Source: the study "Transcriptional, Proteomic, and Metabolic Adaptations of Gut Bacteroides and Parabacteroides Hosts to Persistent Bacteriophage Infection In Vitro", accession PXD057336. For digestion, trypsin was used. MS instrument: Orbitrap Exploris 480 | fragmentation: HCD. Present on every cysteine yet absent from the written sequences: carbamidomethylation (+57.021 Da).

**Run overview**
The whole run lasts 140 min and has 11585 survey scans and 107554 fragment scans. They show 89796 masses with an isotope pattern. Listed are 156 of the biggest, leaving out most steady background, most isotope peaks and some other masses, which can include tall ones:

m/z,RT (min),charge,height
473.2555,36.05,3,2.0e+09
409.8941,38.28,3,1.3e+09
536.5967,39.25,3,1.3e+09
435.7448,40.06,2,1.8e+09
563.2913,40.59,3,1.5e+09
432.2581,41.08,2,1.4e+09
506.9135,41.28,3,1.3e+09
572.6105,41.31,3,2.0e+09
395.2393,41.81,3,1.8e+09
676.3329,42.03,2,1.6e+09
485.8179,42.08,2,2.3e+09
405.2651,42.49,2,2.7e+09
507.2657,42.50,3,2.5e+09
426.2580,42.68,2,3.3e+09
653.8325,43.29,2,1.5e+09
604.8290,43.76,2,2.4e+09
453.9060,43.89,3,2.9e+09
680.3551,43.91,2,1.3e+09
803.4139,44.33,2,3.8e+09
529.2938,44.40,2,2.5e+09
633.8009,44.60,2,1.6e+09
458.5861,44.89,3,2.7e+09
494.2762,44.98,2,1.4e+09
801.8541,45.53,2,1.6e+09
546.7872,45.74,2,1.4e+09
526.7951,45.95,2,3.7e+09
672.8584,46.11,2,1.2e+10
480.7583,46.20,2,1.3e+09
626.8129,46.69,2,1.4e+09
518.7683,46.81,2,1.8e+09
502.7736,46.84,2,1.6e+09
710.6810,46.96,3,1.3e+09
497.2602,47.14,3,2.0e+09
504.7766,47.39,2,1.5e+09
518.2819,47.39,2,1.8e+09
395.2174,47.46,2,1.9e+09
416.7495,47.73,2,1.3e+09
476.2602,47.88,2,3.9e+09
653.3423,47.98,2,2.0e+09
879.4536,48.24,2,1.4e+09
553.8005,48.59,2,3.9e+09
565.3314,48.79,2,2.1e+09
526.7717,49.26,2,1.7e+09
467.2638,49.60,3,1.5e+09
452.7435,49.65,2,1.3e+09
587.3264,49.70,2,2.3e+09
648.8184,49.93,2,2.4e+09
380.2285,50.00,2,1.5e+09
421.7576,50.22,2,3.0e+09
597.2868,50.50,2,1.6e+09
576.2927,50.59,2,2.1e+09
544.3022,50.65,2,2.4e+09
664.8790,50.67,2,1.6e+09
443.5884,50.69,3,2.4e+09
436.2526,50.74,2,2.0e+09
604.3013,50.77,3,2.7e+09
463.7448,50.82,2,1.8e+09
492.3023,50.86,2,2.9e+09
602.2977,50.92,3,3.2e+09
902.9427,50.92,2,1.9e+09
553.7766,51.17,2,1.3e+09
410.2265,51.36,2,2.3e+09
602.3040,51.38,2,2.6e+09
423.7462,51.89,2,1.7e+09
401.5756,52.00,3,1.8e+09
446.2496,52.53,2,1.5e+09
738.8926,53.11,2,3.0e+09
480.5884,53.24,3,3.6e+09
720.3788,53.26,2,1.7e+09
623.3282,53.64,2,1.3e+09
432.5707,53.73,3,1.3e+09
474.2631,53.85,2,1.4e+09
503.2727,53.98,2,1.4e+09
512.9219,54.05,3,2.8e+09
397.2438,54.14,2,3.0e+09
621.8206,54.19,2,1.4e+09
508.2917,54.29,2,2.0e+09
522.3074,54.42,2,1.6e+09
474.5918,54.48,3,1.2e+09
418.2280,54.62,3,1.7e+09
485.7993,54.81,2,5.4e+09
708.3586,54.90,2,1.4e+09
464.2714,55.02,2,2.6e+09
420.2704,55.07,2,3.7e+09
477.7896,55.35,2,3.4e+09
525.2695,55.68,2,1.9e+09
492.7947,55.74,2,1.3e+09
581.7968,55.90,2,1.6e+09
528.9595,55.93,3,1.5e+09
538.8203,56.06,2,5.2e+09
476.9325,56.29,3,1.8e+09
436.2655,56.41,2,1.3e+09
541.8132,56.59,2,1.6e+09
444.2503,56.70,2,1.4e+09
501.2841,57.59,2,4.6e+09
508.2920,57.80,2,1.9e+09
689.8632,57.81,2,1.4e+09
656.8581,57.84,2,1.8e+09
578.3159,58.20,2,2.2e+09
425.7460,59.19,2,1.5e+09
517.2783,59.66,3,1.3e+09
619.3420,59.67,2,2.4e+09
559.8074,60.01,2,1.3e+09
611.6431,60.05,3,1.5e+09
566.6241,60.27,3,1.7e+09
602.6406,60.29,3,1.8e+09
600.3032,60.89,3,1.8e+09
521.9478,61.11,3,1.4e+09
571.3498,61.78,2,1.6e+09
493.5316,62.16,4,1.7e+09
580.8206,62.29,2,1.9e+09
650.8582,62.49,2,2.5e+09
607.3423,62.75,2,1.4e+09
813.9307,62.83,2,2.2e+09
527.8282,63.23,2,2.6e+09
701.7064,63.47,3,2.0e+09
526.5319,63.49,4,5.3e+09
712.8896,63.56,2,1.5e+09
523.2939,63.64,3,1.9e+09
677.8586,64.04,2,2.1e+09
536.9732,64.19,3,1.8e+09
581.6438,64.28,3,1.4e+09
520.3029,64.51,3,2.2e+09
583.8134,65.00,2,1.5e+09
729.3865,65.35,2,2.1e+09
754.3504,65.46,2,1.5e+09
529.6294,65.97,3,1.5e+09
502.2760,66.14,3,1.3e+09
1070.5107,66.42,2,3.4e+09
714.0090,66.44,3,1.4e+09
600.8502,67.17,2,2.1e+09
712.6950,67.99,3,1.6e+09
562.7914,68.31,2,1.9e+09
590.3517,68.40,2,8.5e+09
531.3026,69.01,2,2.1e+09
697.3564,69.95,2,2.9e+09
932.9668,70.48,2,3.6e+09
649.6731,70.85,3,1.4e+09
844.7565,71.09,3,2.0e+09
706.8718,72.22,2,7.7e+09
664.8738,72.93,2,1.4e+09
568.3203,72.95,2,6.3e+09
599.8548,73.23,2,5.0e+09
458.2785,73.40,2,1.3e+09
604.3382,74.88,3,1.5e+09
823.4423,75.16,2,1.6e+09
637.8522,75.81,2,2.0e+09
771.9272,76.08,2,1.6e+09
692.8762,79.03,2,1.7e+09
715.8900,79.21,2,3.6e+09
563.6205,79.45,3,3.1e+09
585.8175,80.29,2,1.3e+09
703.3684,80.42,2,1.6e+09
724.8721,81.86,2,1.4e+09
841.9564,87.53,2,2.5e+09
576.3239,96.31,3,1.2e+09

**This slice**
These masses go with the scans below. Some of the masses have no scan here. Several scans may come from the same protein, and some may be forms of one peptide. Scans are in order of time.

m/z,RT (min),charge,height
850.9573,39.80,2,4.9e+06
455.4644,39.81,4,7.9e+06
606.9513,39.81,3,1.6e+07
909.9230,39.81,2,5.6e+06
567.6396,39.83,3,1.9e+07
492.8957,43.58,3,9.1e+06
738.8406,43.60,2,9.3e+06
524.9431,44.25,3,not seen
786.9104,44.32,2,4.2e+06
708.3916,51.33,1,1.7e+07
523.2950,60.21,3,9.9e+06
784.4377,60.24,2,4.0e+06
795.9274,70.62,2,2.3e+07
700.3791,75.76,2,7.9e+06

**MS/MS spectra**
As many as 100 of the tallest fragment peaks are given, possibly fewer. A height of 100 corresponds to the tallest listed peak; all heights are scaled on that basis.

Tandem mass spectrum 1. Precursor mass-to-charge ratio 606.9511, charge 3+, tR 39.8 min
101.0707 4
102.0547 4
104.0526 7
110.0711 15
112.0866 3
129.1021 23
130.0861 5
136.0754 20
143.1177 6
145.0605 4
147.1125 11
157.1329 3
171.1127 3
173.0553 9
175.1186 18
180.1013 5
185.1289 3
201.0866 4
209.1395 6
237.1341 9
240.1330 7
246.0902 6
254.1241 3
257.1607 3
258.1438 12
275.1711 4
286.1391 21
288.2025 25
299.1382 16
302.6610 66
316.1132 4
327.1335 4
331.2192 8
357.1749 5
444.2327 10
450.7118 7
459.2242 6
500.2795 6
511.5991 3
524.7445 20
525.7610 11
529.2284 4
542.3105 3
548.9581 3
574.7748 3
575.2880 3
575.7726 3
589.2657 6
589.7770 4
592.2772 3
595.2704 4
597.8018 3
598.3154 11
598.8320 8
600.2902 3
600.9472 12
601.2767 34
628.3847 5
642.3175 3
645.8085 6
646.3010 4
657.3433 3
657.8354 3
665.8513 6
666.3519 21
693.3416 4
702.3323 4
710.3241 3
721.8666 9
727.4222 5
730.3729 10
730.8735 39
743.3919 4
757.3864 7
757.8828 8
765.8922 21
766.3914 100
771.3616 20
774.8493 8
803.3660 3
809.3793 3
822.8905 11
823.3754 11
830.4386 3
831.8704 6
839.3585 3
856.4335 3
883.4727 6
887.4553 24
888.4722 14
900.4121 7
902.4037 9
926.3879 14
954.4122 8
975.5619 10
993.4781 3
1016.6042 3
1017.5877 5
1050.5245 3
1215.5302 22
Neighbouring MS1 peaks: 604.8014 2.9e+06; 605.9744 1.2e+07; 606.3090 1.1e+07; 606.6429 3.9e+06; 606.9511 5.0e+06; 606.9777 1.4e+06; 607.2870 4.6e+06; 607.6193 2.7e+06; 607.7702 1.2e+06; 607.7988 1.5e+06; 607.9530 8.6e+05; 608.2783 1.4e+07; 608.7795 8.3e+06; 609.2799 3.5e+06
Explained peaks: immonium E (102.05); immonium M (104.05); immonium R-NH3 (112.09); y1 (175.12); b2-NH3 (254.12); y5++ (302.66); y8-NH3++ (450.71); y8++ (459.22); y9++ (524.74); y10++ (589.27); precursor-H2O+++ (600.95); precursor-NH3+++ (601.28); b5 (642.32); y11++ (645.81); y12++ (710.32); b6 (771.36); y13++ (774.85); y7-NH3 (803.37); y8-NH3 (900.41); b7 (902.40); b10 (1215.53)
Proposed peptides: {"NREEIEMPTDSRGER": "99%"}
From: DEAD-box ATP-dependent RNA helicase RhpA (DWZ95_00665, A0A415NGL8, Bacteroides intestinalis)

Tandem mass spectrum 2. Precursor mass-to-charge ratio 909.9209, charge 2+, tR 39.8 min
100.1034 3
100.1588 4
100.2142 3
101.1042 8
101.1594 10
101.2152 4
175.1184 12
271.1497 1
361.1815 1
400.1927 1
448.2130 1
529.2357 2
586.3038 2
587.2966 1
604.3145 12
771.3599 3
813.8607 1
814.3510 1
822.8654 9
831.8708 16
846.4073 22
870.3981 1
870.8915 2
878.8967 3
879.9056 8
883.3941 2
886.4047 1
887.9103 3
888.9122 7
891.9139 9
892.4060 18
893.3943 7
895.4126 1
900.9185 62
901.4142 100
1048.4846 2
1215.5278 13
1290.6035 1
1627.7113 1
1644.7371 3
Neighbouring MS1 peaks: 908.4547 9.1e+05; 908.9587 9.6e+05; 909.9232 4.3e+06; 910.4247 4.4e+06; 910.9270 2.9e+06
Same neutral mass as scan 1, in a different charge state and at about the same time. Shared peaks include that scan's b6, b10 and y1.
Explained peaks: y1 (175.12); b2 (271.15); y3 (361.18); b3 (400.19); b4 (529.24); y5-H2O (586.30); y5 (604.31); b6 (771.36); b14-H2O++ (813.86); b14-NH3++ (814.35); b14++ (822.87); precursor-H2O++ (900.92); precursor-NH3++ (901.41); y9 (1048.48); b10 (1215.53); y11 (1290.60); b14-NH3 (1627.71); b14 (1644.74)
Proposed peptides: {"NREEIEMPTDSRGER": "99%"}
From: DEAD-box ATP-dependent RNA helicase RhpA (DWZ95_00665, A0A415NGL8, Bacteroides intestinalis)

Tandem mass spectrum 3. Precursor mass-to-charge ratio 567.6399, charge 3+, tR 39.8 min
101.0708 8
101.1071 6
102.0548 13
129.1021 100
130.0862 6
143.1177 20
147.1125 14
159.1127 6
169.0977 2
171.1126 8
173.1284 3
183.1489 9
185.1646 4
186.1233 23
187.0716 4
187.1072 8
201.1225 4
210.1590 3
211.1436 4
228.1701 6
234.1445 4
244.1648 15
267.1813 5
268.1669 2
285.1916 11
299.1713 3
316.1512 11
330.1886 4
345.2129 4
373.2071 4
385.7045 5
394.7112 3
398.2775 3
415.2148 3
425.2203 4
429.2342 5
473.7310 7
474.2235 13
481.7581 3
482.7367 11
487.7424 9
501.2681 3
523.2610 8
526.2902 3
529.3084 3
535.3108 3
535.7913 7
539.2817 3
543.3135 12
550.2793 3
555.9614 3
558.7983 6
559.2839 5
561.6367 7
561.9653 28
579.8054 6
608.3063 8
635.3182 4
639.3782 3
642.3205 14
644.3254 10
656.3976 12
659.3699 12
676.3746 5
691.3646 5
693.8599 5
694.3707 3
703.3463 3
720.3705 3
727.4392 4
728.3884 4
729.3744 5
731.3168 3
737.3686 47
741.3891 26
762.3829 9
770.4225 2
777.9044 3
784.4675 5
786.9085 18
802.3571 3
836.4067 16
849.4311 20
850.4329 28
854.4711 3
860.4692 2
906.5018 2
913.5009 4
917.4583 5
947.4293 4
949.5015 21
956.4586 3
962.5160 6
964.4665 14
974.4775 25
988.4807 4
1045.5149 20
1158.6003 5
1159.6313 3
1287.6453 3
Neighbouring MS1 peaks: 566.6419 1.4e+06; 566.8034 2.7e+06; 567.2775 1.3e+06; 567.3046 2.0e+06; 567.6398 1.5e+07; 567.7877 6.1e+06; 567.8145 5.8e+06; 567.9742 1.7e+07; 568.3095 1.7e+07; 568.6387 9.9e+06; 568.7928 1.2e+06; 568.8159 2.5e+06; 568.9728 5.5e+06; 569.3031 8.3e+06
Explained peaks: a1 (101.11); immonium E (102.05); y1-H2O (129.10); y1-NH3 (130.09); y1 (147.11); b2-H2O (210.16); b2-NH3 (211.14); b2 (228.17); y2 (244.16); int(SVE) (316.15); y6++ (330.19); y3 (345.21); y7-H2O++ (385.70); y7++ (394.71); int(VSVE) (415.21); int(SVEI) (429.23); y9++ (487.74); y10++ (523.26); b5-NH3 (526.29); b5 (543.31); b11++ (550.28); precursor-H2O+++ (561.64); precursor-NH3+++ (561.97); y11++ (579.81); y12-H2O++ (635.32); y12++ (644.33); b6 (656.40); y6 (659.37); y13++ (693.86); b14-H2O++ (720.37); b7 (727.44); b14++ (729.37); y14++ (737.37); b15++ (777.90); y15++ (786.91); b9 (913.50); y8 (917.46); y9-H2O (956.46); y9 (974.48); y10 (1045.51); y11 (1158.60); y12 (1287.65)
Proposed peptides: {"KVSVEIAGEEGKETPK": "99%"}
From: DEAD-box ATP-dependent RNA helicase RhpA (DWZ95_00665, A0A415NGL8, Bacteroides intestinalis)
Another precursor seems to contribute: GKVIEGMSVSK, charge 2, m/z 567.81; its peaks: b2 (186.12); y2 (234.14); b3 (285.19); b4 (398.28); y6 (608.31); y8 (850.43); y9 (949.50)

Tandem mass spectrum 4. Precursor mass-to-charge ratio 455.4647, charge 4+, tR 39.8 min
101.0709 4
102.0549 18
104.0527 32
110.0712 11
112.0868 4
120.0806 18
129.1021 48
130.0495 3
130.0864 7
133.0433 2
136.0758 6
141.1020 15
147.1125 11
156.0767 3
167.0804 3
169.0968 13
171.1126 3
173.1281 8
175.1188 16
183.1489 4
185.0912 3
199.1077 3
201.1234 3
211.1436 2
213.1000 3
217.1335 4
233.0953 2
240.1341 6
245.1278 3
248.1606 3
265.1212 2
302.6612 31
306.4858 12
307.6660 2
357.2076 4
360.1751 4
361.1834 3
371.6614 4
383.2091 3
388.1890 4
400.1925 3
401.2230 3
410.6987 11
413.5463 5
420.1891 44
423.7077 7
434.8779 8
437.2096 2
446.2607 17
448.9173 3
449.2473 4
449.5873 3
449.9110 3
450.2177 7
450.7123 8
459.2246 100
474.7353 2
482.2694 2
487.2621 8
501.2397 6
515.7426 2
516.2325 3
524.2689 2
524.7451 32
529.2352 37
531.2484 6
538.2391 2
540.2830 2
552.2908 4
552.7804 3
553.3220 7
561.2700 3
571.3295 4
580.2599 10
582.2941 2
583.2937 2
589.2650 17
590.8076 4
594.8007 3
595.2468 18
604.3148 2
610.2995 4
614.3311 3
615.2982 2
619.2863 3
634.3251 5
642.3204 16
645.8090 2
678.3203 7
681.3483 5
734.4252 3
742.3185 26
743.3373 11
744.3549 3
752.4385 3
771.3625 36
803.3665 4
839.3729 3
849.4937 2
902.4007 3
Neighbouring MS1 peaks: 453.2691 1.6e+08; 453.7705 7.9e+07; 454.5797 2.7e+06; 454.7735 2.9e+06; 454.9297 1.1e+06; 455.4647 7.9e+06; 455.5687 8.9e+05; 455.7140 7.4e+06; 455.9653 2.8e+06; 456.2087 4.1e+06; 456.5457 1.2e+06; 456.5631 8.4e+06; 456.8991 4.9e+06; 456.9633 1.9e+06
Same neutral mass as scan 1, at another charge and at about the same time. Recurring here: that scan's b6, b7, y1, y5++, y8++, y9++, y10++ and y11++.
Explained peaks: immonium E (102.05); immonium M (104.05); immonium R-NH3 (112.09); int(PT-CO) (171.11); y1 (175.12); int(PT) (199.11); b4++ (265.12); y5++ (302.66); y8+++ (306.49); y6++ (360.18); y3 (361.18); b3 (400.19); y7++ (410.70); y8-H2O++ (450.22); y8-NH3++ (450.71); y8++ (459.22); a4 (501.24); y9-H2O++ (515.74); y9-NH3++ (516.23); y9++ (524.75); b4 (529.24); y10-H2O++ (580.26); y10++ (589.27); y5 (604.31); b5 (642.32); y11++ (645.81); b6 (771.36); y7-NH3 (803.37); b7 (902.40)
Proposed peptides: {"NREEIEMPTDSRGER": "99%"}
From: DEAD-box ATP-dependent RNA helicase RhpA (DWZ95_00665, A0A415NGL8, Bacteroides intestinalis)

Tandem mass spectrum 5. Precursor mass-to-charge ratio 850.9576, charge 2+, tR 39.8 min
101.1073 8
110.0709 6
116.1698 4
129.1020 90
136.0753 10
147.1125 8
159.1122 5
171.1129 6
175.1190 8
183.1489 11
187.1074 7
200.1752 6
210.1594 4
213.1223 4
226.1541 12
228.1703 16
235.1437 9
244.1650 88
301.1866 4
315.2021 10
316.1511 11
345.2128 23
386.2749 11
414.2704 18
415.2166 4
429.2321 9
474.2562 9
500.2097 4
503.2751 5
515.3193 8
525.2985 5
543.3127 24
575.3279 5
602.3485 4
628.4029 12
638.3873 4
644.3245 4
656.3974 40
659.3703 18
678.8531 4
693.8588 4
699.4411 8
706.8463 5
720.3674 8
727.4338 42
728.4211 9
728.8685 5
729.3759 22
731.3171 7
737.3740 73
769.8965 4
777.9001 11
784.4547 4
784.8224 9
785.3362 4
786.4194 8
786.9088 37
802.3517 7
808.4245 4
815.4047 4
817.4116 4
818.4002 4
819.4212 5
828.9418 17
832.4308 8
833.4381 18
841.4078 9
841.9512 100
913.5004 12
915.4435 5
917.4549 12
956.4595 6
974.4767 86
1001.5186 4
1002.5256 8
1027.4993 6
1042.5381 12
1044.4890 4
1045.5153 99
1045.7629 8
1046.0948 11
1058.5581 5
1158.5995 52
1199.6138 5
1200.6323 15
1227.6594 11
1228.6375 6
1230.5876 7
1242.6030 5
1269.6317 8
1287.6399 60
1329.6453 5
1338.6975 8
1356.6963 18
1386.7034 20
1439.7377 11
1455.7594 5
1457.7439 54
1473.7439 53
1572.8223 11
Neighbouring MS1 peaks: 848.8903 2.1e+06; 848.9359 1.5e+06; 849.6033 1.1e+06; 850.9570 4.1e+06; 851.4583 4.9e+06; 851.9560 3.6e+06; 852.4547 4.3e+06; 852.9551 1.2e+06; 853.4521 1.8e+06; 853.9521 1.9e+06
Same neutral mass as scan 3, at another charge and at about the same time. Shared peaks include that scan's y9, y10, y11, y12, y12++, y13++, y14++ and y15++.
Explained peaks: a1 (101.11); y1-H2O (129.10); y1 (147.11); int(VS-CO) (159.11); int(VS) (187.11); a2 (200.18); b2-H2O (210.16); y2-H2O (226.15); b2 (228.17); y2 (244.17); b3 (315.20); int(SVE) (316.15); y3 (345.21); a4 (386.27); b4 (414.27); int(VSVE) (415.22); int(SVEI) (429.23); y4 (474.26); a5 (515.32); b5-H2O (525.30); b5 (543.31); y5 (602.35); a6 (628.40); b6-H2O (638.39); y12++ (644.32); b6 (656.40); y6 (659.37); b13++ (678.85); y13++ (693.86); a7 (699.44); b14-H2O++ (720.37); b7 (727.43); b14++ (729.38); y14++ (737.37); b15++ (777.90); b8 (784.45); y15++ (786.91); precursor-H2O++ (841.95); b9 (913.50); y8 (917.45); y9-H2O (956.46); y9 (974.48); y10-H2O (1027.50); b10 (1042.54); y10 (1045.52); y11 (1158.60); b12 (1227.66); y12-H2O (1269.63); y12 (1287.64); b13-H2O (1338.70); b13 (1356.70); y13 (1386.70); b14-H2O (1439.74); b14 (1457.74); y14 (1473.74); y15 (1572.82)
Proposed peptides: {"KVSVEIAGEEGKETPK": "99%"}
From: DEAD-box ATP-dependent RNA helicase RhpA (DWZ95_00665, A0A415NGL8, Bacteroides intestinalis)

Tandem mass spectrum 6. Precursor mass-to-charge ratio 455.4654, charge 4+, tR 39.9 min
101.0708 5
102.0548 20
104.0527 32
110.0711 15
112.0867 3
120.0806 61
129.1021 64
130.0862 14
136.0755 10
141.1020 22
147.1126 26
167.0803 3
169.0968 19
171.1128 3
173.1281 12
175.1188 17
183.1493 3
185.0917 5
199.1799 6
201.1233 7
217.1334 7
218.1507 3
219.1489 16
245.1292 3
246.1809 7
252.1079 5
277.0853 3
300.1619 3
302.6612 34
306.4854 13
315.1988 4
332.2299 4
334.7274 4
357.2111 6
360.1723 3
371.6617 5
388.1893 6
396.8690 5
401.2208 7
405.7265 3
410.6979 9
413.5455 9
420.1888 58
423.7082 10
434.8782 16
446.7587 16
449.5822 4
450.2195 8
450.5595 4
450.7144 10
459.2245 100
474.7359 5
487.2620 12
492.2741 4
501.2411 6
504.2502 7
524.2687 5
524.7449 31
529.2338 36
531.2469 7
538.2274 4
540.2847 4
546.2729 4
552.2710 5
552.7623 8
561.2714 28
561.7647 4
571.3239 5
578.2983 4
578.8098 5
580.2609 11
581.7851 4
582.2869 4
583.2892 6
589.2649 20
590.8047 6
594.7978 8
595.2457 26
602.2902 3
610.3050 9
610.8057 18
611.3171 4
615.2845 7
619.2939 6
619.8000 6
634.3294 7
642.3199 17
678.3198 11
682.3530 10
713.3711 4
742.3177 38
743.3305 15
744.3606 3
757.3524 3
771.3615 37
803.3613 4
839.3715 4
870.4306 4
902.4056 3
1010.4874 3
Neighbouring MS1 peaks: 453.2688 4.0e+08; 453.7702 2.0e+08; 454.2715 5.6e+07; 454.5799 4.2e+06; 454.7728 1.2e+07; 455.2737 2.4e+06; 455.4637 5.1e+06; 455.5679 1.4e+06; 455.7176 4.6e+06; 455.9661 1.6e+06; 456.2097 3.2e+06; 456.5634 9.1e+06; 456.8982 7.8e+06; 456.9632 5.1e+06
The same neutral mass as scan 1, at another charge and at about the same time. Shared peaks include that scan's b5, b6, b7, y1, y5++, y8++, y9++ and y10++.
Explained peaks: immonium E (102.05); immonium M (104.05); immonium R-NH3 (112.09); y1 (175.12); y5++ (302.66); y8+++ (306.49); y6++ (360.17); y7++ (410.70); y8-H2O++ (450.22); y8-NH3++ (450.71); y8++ (459.22); a4 (501.24); y9++ (524.74); b4 (529.23); y10-H2O++ (580.26); y10++ (589.26); b5 (642.32); b6 (771.36); y7-NH3 (803.36); b7 (902.41)
Proposed peptides: {"NREEIEMPTDSRGER": "99%"}
From: DEAD-box ATP-dependent RNA helicase RhpA (DWZ95_00665, A0A415NGL8, Bacteroides intestinalis)

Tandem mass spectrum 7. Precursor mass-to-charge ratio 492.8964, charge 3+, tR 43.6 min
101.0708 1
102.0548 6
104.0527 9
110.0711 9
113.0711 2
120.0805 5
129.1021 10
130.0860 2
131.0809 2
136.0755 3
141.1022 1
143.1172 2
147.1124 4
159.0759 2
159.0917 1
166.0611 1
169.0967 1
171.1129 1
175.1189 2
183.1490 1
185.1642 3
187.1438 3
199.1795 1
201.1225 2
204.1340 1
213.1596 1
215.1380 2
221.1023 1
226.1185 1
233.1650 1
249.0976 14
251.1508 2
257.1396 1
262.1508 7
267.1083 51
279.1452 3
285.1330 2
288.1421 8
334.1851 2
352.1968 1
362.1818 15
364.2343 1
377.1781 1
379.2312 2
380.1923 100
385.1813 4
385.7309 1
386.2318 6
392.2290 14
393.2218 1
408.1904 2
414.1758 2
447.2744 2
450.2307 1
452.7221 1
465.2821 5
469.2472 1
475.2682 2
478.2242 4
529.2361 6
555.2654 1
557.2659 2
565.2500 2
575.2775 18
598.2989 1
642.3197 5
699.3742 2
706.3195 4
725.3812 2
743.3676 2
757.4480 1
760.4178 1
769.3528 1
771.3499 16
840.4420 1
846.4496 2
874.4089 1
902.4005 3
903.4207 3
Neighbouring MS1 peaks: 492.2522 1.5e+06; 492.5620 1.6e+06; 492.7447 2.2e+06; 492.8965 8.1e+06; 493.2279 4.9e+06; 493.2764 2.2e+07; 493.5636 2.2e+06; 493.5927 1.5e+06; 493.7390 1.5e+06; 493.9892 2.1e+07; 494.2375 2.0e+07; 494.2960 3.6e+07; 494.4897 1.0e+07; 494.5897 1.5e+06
Relative to scan 2, this peptide measures about 342.16 Da lighter. Shared peaks include that scan's b4 and y1. Shifted by that mass: scan 2's y5 to 262.15 (y2 here), y9 to 706.32 (y6 here).
Explained peaks: immonium E (102.05); immonium M (104.05); y1 (175.12); y2 (262.15); y5++ (288.14); y3 (377.18); y4 (478.22); b4 (529.24); y5-H2O (557.27); y5 (575.28); b5 (642.32); y6 (706.32); a7 (874.41); b7 (902.40)
Proposed peptides: {"NREEIEMPTDSR": "99%"}
From: DEAD-box ATP-dependent RNA helicase RhpA (DWZ95_00665, A0A415NGL8, Bacteroides intestinalis)

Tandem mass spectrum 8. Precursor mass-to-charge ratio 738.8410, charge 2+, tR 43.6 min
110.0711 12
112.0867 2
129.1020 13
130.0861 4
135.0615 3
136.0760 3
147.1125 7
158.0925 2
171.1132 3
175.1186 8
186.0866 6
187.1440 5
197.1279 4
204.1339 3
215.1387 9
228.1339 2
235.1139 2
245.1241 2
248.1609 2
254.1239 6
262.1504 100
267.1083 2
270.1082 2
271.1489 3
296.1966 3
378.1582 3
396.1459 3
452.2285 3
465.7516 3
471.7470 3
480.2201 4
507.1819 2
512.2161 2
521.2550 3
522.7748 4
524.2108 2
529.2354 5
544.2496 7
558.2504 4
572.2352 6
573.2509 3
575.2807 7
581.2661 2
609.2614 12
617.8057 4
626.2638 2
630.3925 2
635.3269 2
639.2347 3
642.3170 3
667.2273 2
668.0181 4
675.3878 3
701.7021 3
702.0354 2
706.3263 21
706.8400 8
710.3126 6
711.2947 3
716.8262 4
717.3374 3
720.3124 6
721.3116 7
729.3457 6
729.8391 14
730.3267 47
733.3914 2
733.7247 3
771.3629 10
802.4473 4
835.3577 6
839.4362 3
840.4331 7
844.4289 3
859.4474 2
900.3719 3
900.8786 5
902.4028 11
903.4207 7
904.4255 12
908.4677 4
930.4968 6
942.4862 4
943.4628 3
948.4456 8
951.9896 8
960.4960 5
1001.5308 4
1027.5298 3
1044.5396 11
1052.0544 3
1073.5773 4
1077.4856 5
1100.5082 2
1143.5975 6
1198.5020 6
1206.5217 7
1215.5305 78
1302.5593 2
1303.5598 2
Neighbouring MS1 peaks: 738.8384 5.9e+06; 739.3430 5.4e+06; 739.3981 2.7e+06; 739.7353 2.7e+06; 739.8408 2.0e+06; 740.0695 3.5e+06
The same neutral mass as scan 7, at another charge and at about the same time. Recurring here: scan 7's b4, b5, b7, y1, y2, y5 and y6.
Explained peaks: immonium R-NH3 (112.09); y1-NH3 (158.09); y1 (175.12); y2-NH3 (245.12); b2-NH3 (254.12); y2 (262.15); b2 (271.15); b4-NH3 (512.22); b4 (529.24); y5-NH3 (558.25); y5 (575.28); b5 (642.32); y6 (706.33); precursor-H2O++ (729.84); precursor-NH3++ (730.33); b6 (771.36); y7 (835.36); b7 (902.40); y8 (948.45); y9 (1077.49); b9 (1100.51); b10-NH3 (1198.50); y10 (1206.52); b10 (1215.53); b11 (1302.56); b11 M+1 (1303.56)
Proposed peptides: {"NREEIEMPTDSR": "99%"}
From: DEAD-box ATP-dependent RNA helicase RhpA (DWZ95_00665, A0A415NGL8, Bacteroides intestinalis)
Another precursor seems to contribute: ITVSKDNTTIVNGAGDKQNIK, charge 3, m/z 739.40; its peaks: y1 (147.11); b2 (215.14); y5 (630.39); b8 (859.45); y9 (930.50); b9 (960.50); y10 (1044.54); b10 (1073.58)

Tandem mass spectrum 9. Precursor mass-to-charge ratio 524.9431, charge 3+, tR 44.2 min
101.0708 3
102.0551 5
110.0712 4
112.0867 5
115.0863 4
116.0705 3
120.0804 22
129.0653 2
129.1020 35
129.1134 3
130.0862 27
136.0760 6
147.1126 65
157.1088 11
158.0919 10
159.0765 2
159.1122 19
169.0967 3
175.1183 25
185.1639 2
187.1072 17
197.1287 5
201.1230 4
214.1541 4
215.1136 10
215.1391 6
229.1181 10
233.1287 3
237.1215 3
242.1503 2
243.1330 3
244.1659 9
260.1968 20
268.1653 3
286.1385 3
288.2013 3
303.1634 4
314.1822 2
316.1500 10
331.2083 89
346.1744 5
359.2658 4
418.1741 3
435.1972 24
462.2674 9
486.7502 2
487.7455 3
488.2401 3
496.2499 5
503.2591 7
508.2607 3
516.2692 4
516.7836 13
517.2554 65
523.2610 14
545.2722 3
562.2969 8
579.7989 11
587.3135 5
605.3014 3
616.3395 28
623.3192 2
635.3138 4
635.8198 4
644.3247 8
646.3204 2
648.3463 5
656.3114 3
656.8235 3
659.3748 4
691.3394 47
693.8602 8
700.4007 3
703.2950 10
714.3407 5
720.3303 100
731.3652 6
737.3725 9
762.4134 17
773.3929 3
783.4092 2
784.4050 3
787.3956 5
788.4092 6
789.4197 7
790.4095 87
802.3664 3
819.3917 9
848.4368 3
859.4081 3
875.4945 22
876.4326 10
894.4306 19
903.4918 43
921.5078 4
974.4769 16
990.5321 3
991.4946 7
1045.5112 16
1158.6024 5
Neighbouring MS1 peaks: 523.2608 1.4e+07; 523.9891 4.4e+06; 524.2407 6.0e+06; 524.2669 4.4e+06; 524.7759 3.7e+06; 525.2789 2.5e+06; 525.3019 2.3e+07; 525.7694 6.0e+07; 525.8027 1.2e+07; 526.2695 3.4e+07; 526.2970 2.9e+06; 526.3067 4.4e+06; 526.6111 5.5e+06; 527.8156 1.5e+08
Relative to scan 3, the neutral mass is about 128.09 Da lighter. Shared peaks include scan 3's y9++, y10, y10++, y11, y11++, y12++, y13++ and y14++.
Explained peaks: immonium E (102.06); y1-H2O (129.10); y1-NH3 (130.09); y1 (147.11); a2 (159.11); b2-H2O (169.10); b2 (187.11); y4-NH3++ (229.12); int(IAG) (242.15); y2 (244.17); b3-H2O (268.17); int(SVE) (316.15); y9++ (487.75); y10++ (523.26); y11++ (579.80); y12-H2O++ (635.31); y12-NH3++ (635.82); y12++ (644.32); b13-NH3++ (656.82); y6 (659.37); y13++ (693.86); y14++ (737.37); y7 (788.41); y9 (974.48); y10 (1045.51); y11 (1158.60)
Proposed peptides: {"VSVEIAGEEGKETPK": "99%"}
From: DEAD-box ATP-dependent RNA helicase RhpA (DWZ95_00665, A0A415NGL8, Bacteroides intestinalis)
Another precursor seems to contribute: RYDLGDVGR, charge 2, m/z 525.77; its peaks: y1 (175.12); y3 (331.21); b3 (435.20); y5 (503.26); b5 (605.30); y6 (616.34); b6 (720.33); y7 (731.37); y8 (894.43)

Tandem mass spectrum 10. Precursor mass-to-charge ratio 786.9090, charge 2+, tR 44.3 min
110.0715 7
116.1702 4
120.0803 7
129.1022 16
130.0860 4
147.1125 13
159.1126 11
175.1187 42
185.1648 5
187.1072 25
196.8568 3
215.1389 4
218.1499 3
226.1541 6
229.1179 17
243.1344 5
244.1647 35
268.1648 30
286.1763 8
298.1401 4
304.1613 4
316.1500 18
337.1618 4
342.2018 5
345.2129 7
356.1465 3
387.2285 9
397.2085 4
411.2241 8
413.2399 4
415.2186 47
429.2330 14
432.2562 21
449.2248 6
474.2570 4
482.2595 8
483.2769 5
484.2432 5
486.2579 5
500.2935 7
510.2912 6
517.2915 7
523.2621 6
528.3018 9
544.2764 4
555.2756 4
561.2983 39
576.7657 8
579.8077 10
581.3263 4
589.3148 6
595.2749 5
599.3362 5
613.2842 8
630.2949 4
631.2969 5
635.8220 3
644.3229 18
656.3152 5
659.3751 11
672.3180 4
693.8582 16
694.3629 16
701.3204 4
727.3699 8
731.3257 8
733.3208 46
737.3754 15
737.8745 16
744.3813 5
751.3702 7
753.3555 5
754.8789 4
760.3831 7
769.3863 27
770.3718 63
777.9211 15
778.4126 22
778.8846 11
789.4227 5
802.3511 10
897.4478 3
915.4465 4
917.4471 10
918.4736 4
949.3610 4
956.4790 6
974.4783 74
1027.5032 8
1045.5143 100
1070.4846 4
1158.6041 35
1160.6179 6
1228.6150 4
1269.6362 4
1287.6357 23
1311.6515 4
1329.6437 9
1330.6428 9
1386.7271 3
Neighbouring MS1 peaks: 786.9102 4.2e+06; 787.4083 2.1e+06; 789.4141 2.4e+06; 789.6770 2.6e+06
The same neutral mass as scan 9, at another charge and at about the same time. Recurring here: scan 9's y9, y10, y10++, y11, y11++, y12++, y13++ and y14++.
Explained peaks: y1-H2O (129.10); y1-NH3 (130.09); y1 (147.11); a2 (159.11); b2 (187.11); int(EI-CO) (215.14); y2-H2O (226.15); int(VE) (229.12); int(EI) (243.13); y2 (244.16); b3-H2O (268.16); b3 (286.18); int(SVE-H2O) (298.14); int(SVE) (316.15); int(VEI) (342.20); y3 (345.21); b4-H2O (397.21); int(VEIA) (413.24); b4 (415.22); int(SVEI) (429.23); y4 (474.26); b5-H2O (510.29); y10++ (523.26); b5 (528.30); y11++ (579.81); b6-H2O (581.33); b6 (599.34); y12++ (644.32); b13-H2O++ (656.32); y6 (659.38); y13++ (693.86); y13++ M+1 (694.36); y14++ (737.38); y14++ M+1 (737.87); y8 (917.45); y9-H2O (956.48); y9 (974.48); y10-H2O (1027.50); y10 (1045.51); y11 (1158.60); b12 (1228.62); y12-H2O (1269.64); y12 (1287.64); b13-H2O (1311.65); b13 (1329.64); b13 M+1 (1330.64); y13 (1386.73)
Proposed peptides: {"VSVEIAGEEGKETPK": "99%"}
From: DEAD-box ATP-dependent RNA helicase RhpA (DWZ95_00665, A0A415NGL8, Bacteroides intestinalis)

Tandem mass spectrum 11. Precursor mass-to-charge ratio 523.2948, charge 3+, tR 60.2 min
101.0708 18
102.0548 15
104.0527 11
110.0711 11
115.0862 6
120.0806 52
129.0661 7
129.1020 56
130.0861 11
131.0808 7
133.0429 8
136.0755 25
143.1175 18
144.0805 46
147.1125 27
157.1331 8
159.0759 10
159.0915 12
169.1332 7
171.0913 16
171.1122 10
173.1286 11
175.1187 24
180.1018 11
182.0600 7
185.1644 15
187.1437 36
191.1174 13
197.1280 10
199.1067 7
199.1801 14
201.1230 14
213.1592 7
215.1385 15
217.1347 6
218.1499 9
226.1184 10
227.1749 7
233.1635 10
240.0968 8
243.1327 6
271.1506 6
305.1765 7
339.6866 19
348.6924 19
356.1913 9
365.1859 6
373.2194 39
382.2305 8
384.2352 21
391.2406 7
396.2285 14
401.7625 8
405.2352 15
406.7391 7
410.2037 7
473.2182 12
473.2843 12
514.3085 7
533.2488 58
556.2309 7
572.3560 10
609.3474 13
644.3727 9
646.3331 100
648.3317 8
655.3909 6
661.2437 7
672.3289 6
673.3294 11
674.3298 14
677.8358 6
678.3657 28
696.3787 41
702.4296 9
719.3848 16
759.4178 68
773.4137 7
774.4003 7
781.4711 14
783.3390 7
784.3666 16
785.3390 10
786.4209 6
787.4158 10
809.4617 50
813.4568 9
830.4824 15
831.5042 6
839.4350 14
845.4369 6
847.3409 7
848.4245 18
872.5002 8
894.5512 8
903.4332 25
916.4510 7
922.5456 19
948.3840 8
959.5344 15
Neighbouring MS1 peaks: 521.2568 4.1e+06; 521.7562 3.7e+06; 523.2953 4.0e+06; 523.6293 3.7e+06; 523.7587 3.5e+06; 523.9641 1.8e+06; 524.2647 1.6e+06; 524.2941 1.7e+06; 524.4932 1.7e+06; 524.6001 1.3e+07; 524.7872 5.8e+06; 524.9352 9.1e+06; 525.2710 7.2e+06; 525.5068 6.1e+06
Explained peaks: immonium Q (101.07); immonium C(cam) (133.04); y1 (175.12); b2 (271.15); b5++ (305.18); b6-H2O++ (339.69); b6++ (348.69); y3-NH3 (356.19); y3 (373.22); b3 (384.24); b7-H2O++ (396.23); b7++ (405.24); y4 (533.25); b5 (609.35); y5 (646.33); b6-H2O (678.37); b6 (696.38); y6 (759.42); a7 (781.47); b7 (809.46); y7 (872.50); a8 (894.55); b8 (922.55); y8 (959.53)
Proposed peptides: {"NRIPQSLILCPTR": "99%"}
From: DEAD-box ATP-dependent RNA helicase RhpA (DWZ95_00665, A0A415NGL8, Bacteroides intestinalis)

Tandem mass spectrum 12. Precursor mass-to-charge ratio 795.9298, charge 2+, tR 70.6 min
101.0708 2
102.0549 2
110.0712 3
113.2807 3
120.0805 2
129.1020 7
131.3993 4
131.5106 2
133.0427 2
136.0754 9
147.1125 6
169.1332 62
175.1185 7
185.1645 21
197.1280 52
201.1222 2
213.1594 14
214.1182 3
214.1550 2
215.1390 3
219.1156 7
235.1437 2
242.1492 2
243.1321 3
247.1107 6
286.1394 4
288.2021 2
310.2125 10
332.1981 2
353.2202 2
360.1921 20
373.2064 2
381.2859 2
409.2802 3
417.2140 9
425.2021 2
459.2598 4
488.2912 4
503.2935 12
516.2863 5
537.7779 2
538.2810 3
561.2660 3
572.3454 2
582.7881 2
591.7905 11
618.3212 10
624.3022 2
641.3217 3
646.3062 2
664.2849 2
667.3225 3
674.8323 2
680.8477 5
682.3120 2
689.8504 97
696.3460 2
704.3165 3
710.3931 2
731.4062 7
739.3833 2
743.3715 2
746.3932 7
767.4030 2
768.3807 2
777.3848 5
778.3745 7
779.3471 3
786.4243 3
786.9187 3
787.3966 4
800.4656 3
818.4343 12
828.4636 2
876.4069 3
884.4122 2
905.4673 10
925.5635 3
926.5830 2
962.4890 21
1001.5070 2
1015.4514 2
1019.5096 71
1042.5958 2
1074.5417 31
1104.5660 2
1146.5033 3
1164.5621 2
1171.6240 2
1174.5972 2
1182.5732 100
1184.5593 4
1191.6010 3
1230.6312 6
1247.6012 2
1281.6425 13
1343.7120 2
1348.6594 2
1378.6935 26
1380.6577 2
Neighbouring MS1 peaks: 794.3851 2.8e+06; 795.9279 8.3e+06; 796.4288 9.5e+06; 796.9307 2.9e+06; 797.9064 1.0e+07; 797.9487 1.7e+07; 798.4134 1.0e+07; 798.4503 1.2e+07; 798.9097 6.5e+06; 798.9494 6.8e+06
Explained peaks: immonium Q (101.07); immonium Y (136.08); int(PV-CO) (169.13); y1 (175.12); a2 (185.16); int(PV) (197.13); int(SI) (201.12); b2 (213.16); int(QI-CO) (214.16); int(QI) (242.15); y2 (288.20); b3 (310.21); int(PVY) (360.19); a4 (381.29); b4 (409.28); int(PVYG) (417.21); y4 (503.29); int(PVYGGS) (561.27); b5 (572.35); y11-H2O++ (582.79); y11++ (591.79); y5 (618.32); y12++ (641.32); y13-H2O++ (680.85); y13++ (689.85); y6 (731.41); y14++ (746.39); precursor-H2O++ (786.92); y7 (818.43); y8 (905.47); y9 (962.49); y10-H2O (1001.51); y10 (1019.51); y11-H2O (1164.56); y11 (1182.57); y12 (1281.64); y13 (1378.69)
Proposed peptides: {"VLPVYGGSSIDSQIR": "99%"}
From: DEAD-box ATP-dependent RNA helicase RhpA (DWZ95_00665, A0A415NGL8, Bacteroides intestinalis)

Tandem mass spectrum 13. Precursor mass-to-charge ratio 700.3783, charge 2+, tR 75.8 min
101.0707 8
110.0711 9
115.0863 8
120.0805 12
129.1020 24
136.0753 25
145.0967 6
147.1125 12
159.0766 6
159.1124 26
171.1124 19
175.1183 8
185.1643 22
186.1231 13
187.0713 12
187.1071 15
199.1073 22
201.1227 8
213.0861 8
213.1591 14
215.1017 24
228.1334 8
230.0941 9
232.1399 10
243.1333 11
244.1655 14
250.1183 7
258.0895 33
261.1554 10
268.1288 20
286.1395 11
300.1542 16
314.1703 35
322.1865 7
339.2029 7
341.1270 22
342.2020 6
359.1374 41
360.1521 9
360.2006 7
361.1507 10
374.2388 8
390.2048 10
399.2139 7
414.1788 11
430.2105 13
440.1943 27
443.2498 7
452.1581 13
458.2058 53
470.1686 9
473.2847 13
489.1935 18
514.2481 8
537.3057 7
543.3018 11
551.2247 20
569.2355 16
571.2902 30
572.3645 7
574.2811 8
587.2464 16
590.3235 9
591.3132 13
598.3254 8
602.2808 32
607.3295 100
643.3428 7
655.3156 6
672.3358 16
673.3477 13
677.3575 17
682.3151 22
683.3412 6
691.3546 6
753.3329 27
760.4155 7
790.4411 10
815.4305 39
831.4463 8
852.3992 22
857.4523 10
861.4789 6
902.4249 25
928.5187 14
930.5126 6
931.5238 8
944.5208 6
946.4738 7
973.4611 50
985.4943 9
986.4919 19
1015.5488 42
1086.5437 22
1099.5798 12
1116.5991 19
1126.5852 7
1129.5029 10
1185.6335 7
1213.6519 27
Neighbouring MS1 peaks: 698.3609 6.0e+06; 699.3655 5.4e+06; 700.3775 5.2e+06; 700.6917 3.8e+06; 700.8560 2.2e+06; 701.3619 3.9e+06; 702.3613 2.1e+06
Explained peaks: immonium Q (101.07); a2 (159.11); y1 (175.12); b2 (187.11); y2 (232.14); int(PTS-H2O) (268.13); int(PTS) (286.14); y3 (360.20); y7-H2O++ (399.21); y4 (473.28); int(PTSID) (514.25); y11-H2O++ (598.33); y11++ (607.33); y7 (815.43); y8 (928.52); y9 (1015.55); y10-NH3 (1099.58); y10 (1116.60); y11 (1213.65)
Proposed peptides: {"SVPTSIDQVLQGR": "99%"}
From: TonB-dependent receptor (HMPREF2531_02679, A0A139LCB9, Bacteroides intestinalis)
Another precursor seems to contribute: VDVIASYDYLNK, charge 2, m/z 700.36; its peaks: y1 (147.11); b2 (215.10); y2 (261.16); b3 (314.17); y3 (374.24); y4 (537.31); y7 (902.42); y8 (973.46); y9 (1086.54)

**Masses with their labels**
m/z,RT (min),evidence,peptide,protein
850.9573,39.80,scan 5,KVSVEIAGEEGKETPK,DEAD-box ATP-dependent RNA helicase RhpA (A0A415NGL8)
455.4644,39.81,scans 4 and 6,NREEIEMPTDSRGER,DEAD-box ATP-dependent RNA helicase RhpA (A0A415NGL8)
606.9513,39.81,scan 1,NREEIEMPTDSRGER,DEAD-box ATP-dependent RNA helicase RhpA (A0A415NGL8)
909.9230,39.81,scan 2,NREEIEMPTDSRGER,DEAD-box ATP-dependent RNA helicase RhpA (A0A415NGL8)
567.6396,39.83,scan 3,KVSVEIAGEEGKETPK,DEAD-box ATP-dependent RNA helicase RhpA (A0A415NGL8)
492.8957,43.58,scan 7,NREEIEMPTDSR,DEAD-box ATP-dependent RNA helicase RhpA (A0A415NGL8)
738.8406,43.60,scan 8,NREEIEMPTDSR,DEAD-box ATP-dependent RNA helicase RhpA (A0A415NGL8)
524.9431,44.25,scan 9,VSVEIAGEEGKETPK,DEAD-box ATP-dependent RNA helicase RhpA (A0A415NGL8)
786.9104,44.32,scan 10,VSVEIAGEEGKETPK,DEAD-box ATP-dependent RNA helicase RhpA (A0A415NGL8)
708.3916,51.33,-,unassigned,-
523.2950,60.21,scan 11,NRIPQSLILCPTR,DEAD-box ATP-dependent RNA helicase RhpA (A0A415NGL8)
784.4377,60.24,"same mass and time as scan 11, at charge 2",NRIPQSLILCPTR,DEAD-box ATP-dependent RNA helicase RhpA (A0A415NGL8)
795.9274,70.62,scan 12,VLPVYGGSSIDSQIR,DEAD-box ATP-dependent RNA helicase RhpA (A0A415NGL8)
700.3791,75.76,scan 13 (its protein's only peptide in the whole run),SVPTSIDQVLQGR,TonB-dependent receptor (A0A139LCB9) (rests on one peptide)

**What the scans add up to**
- Scans 1, 2, 3, 4, 5, 6, 7, 8, 9, 10, 11 and 12: 6 peptides of DEAD-box ATP-dependent RNA helicase RhpA (DWZ95_00665, A0A415NGL8, Bacteroides intestinalis). These scans cover residues 69-81, 103-117, 435-449 and 539-554 of its 659 residues.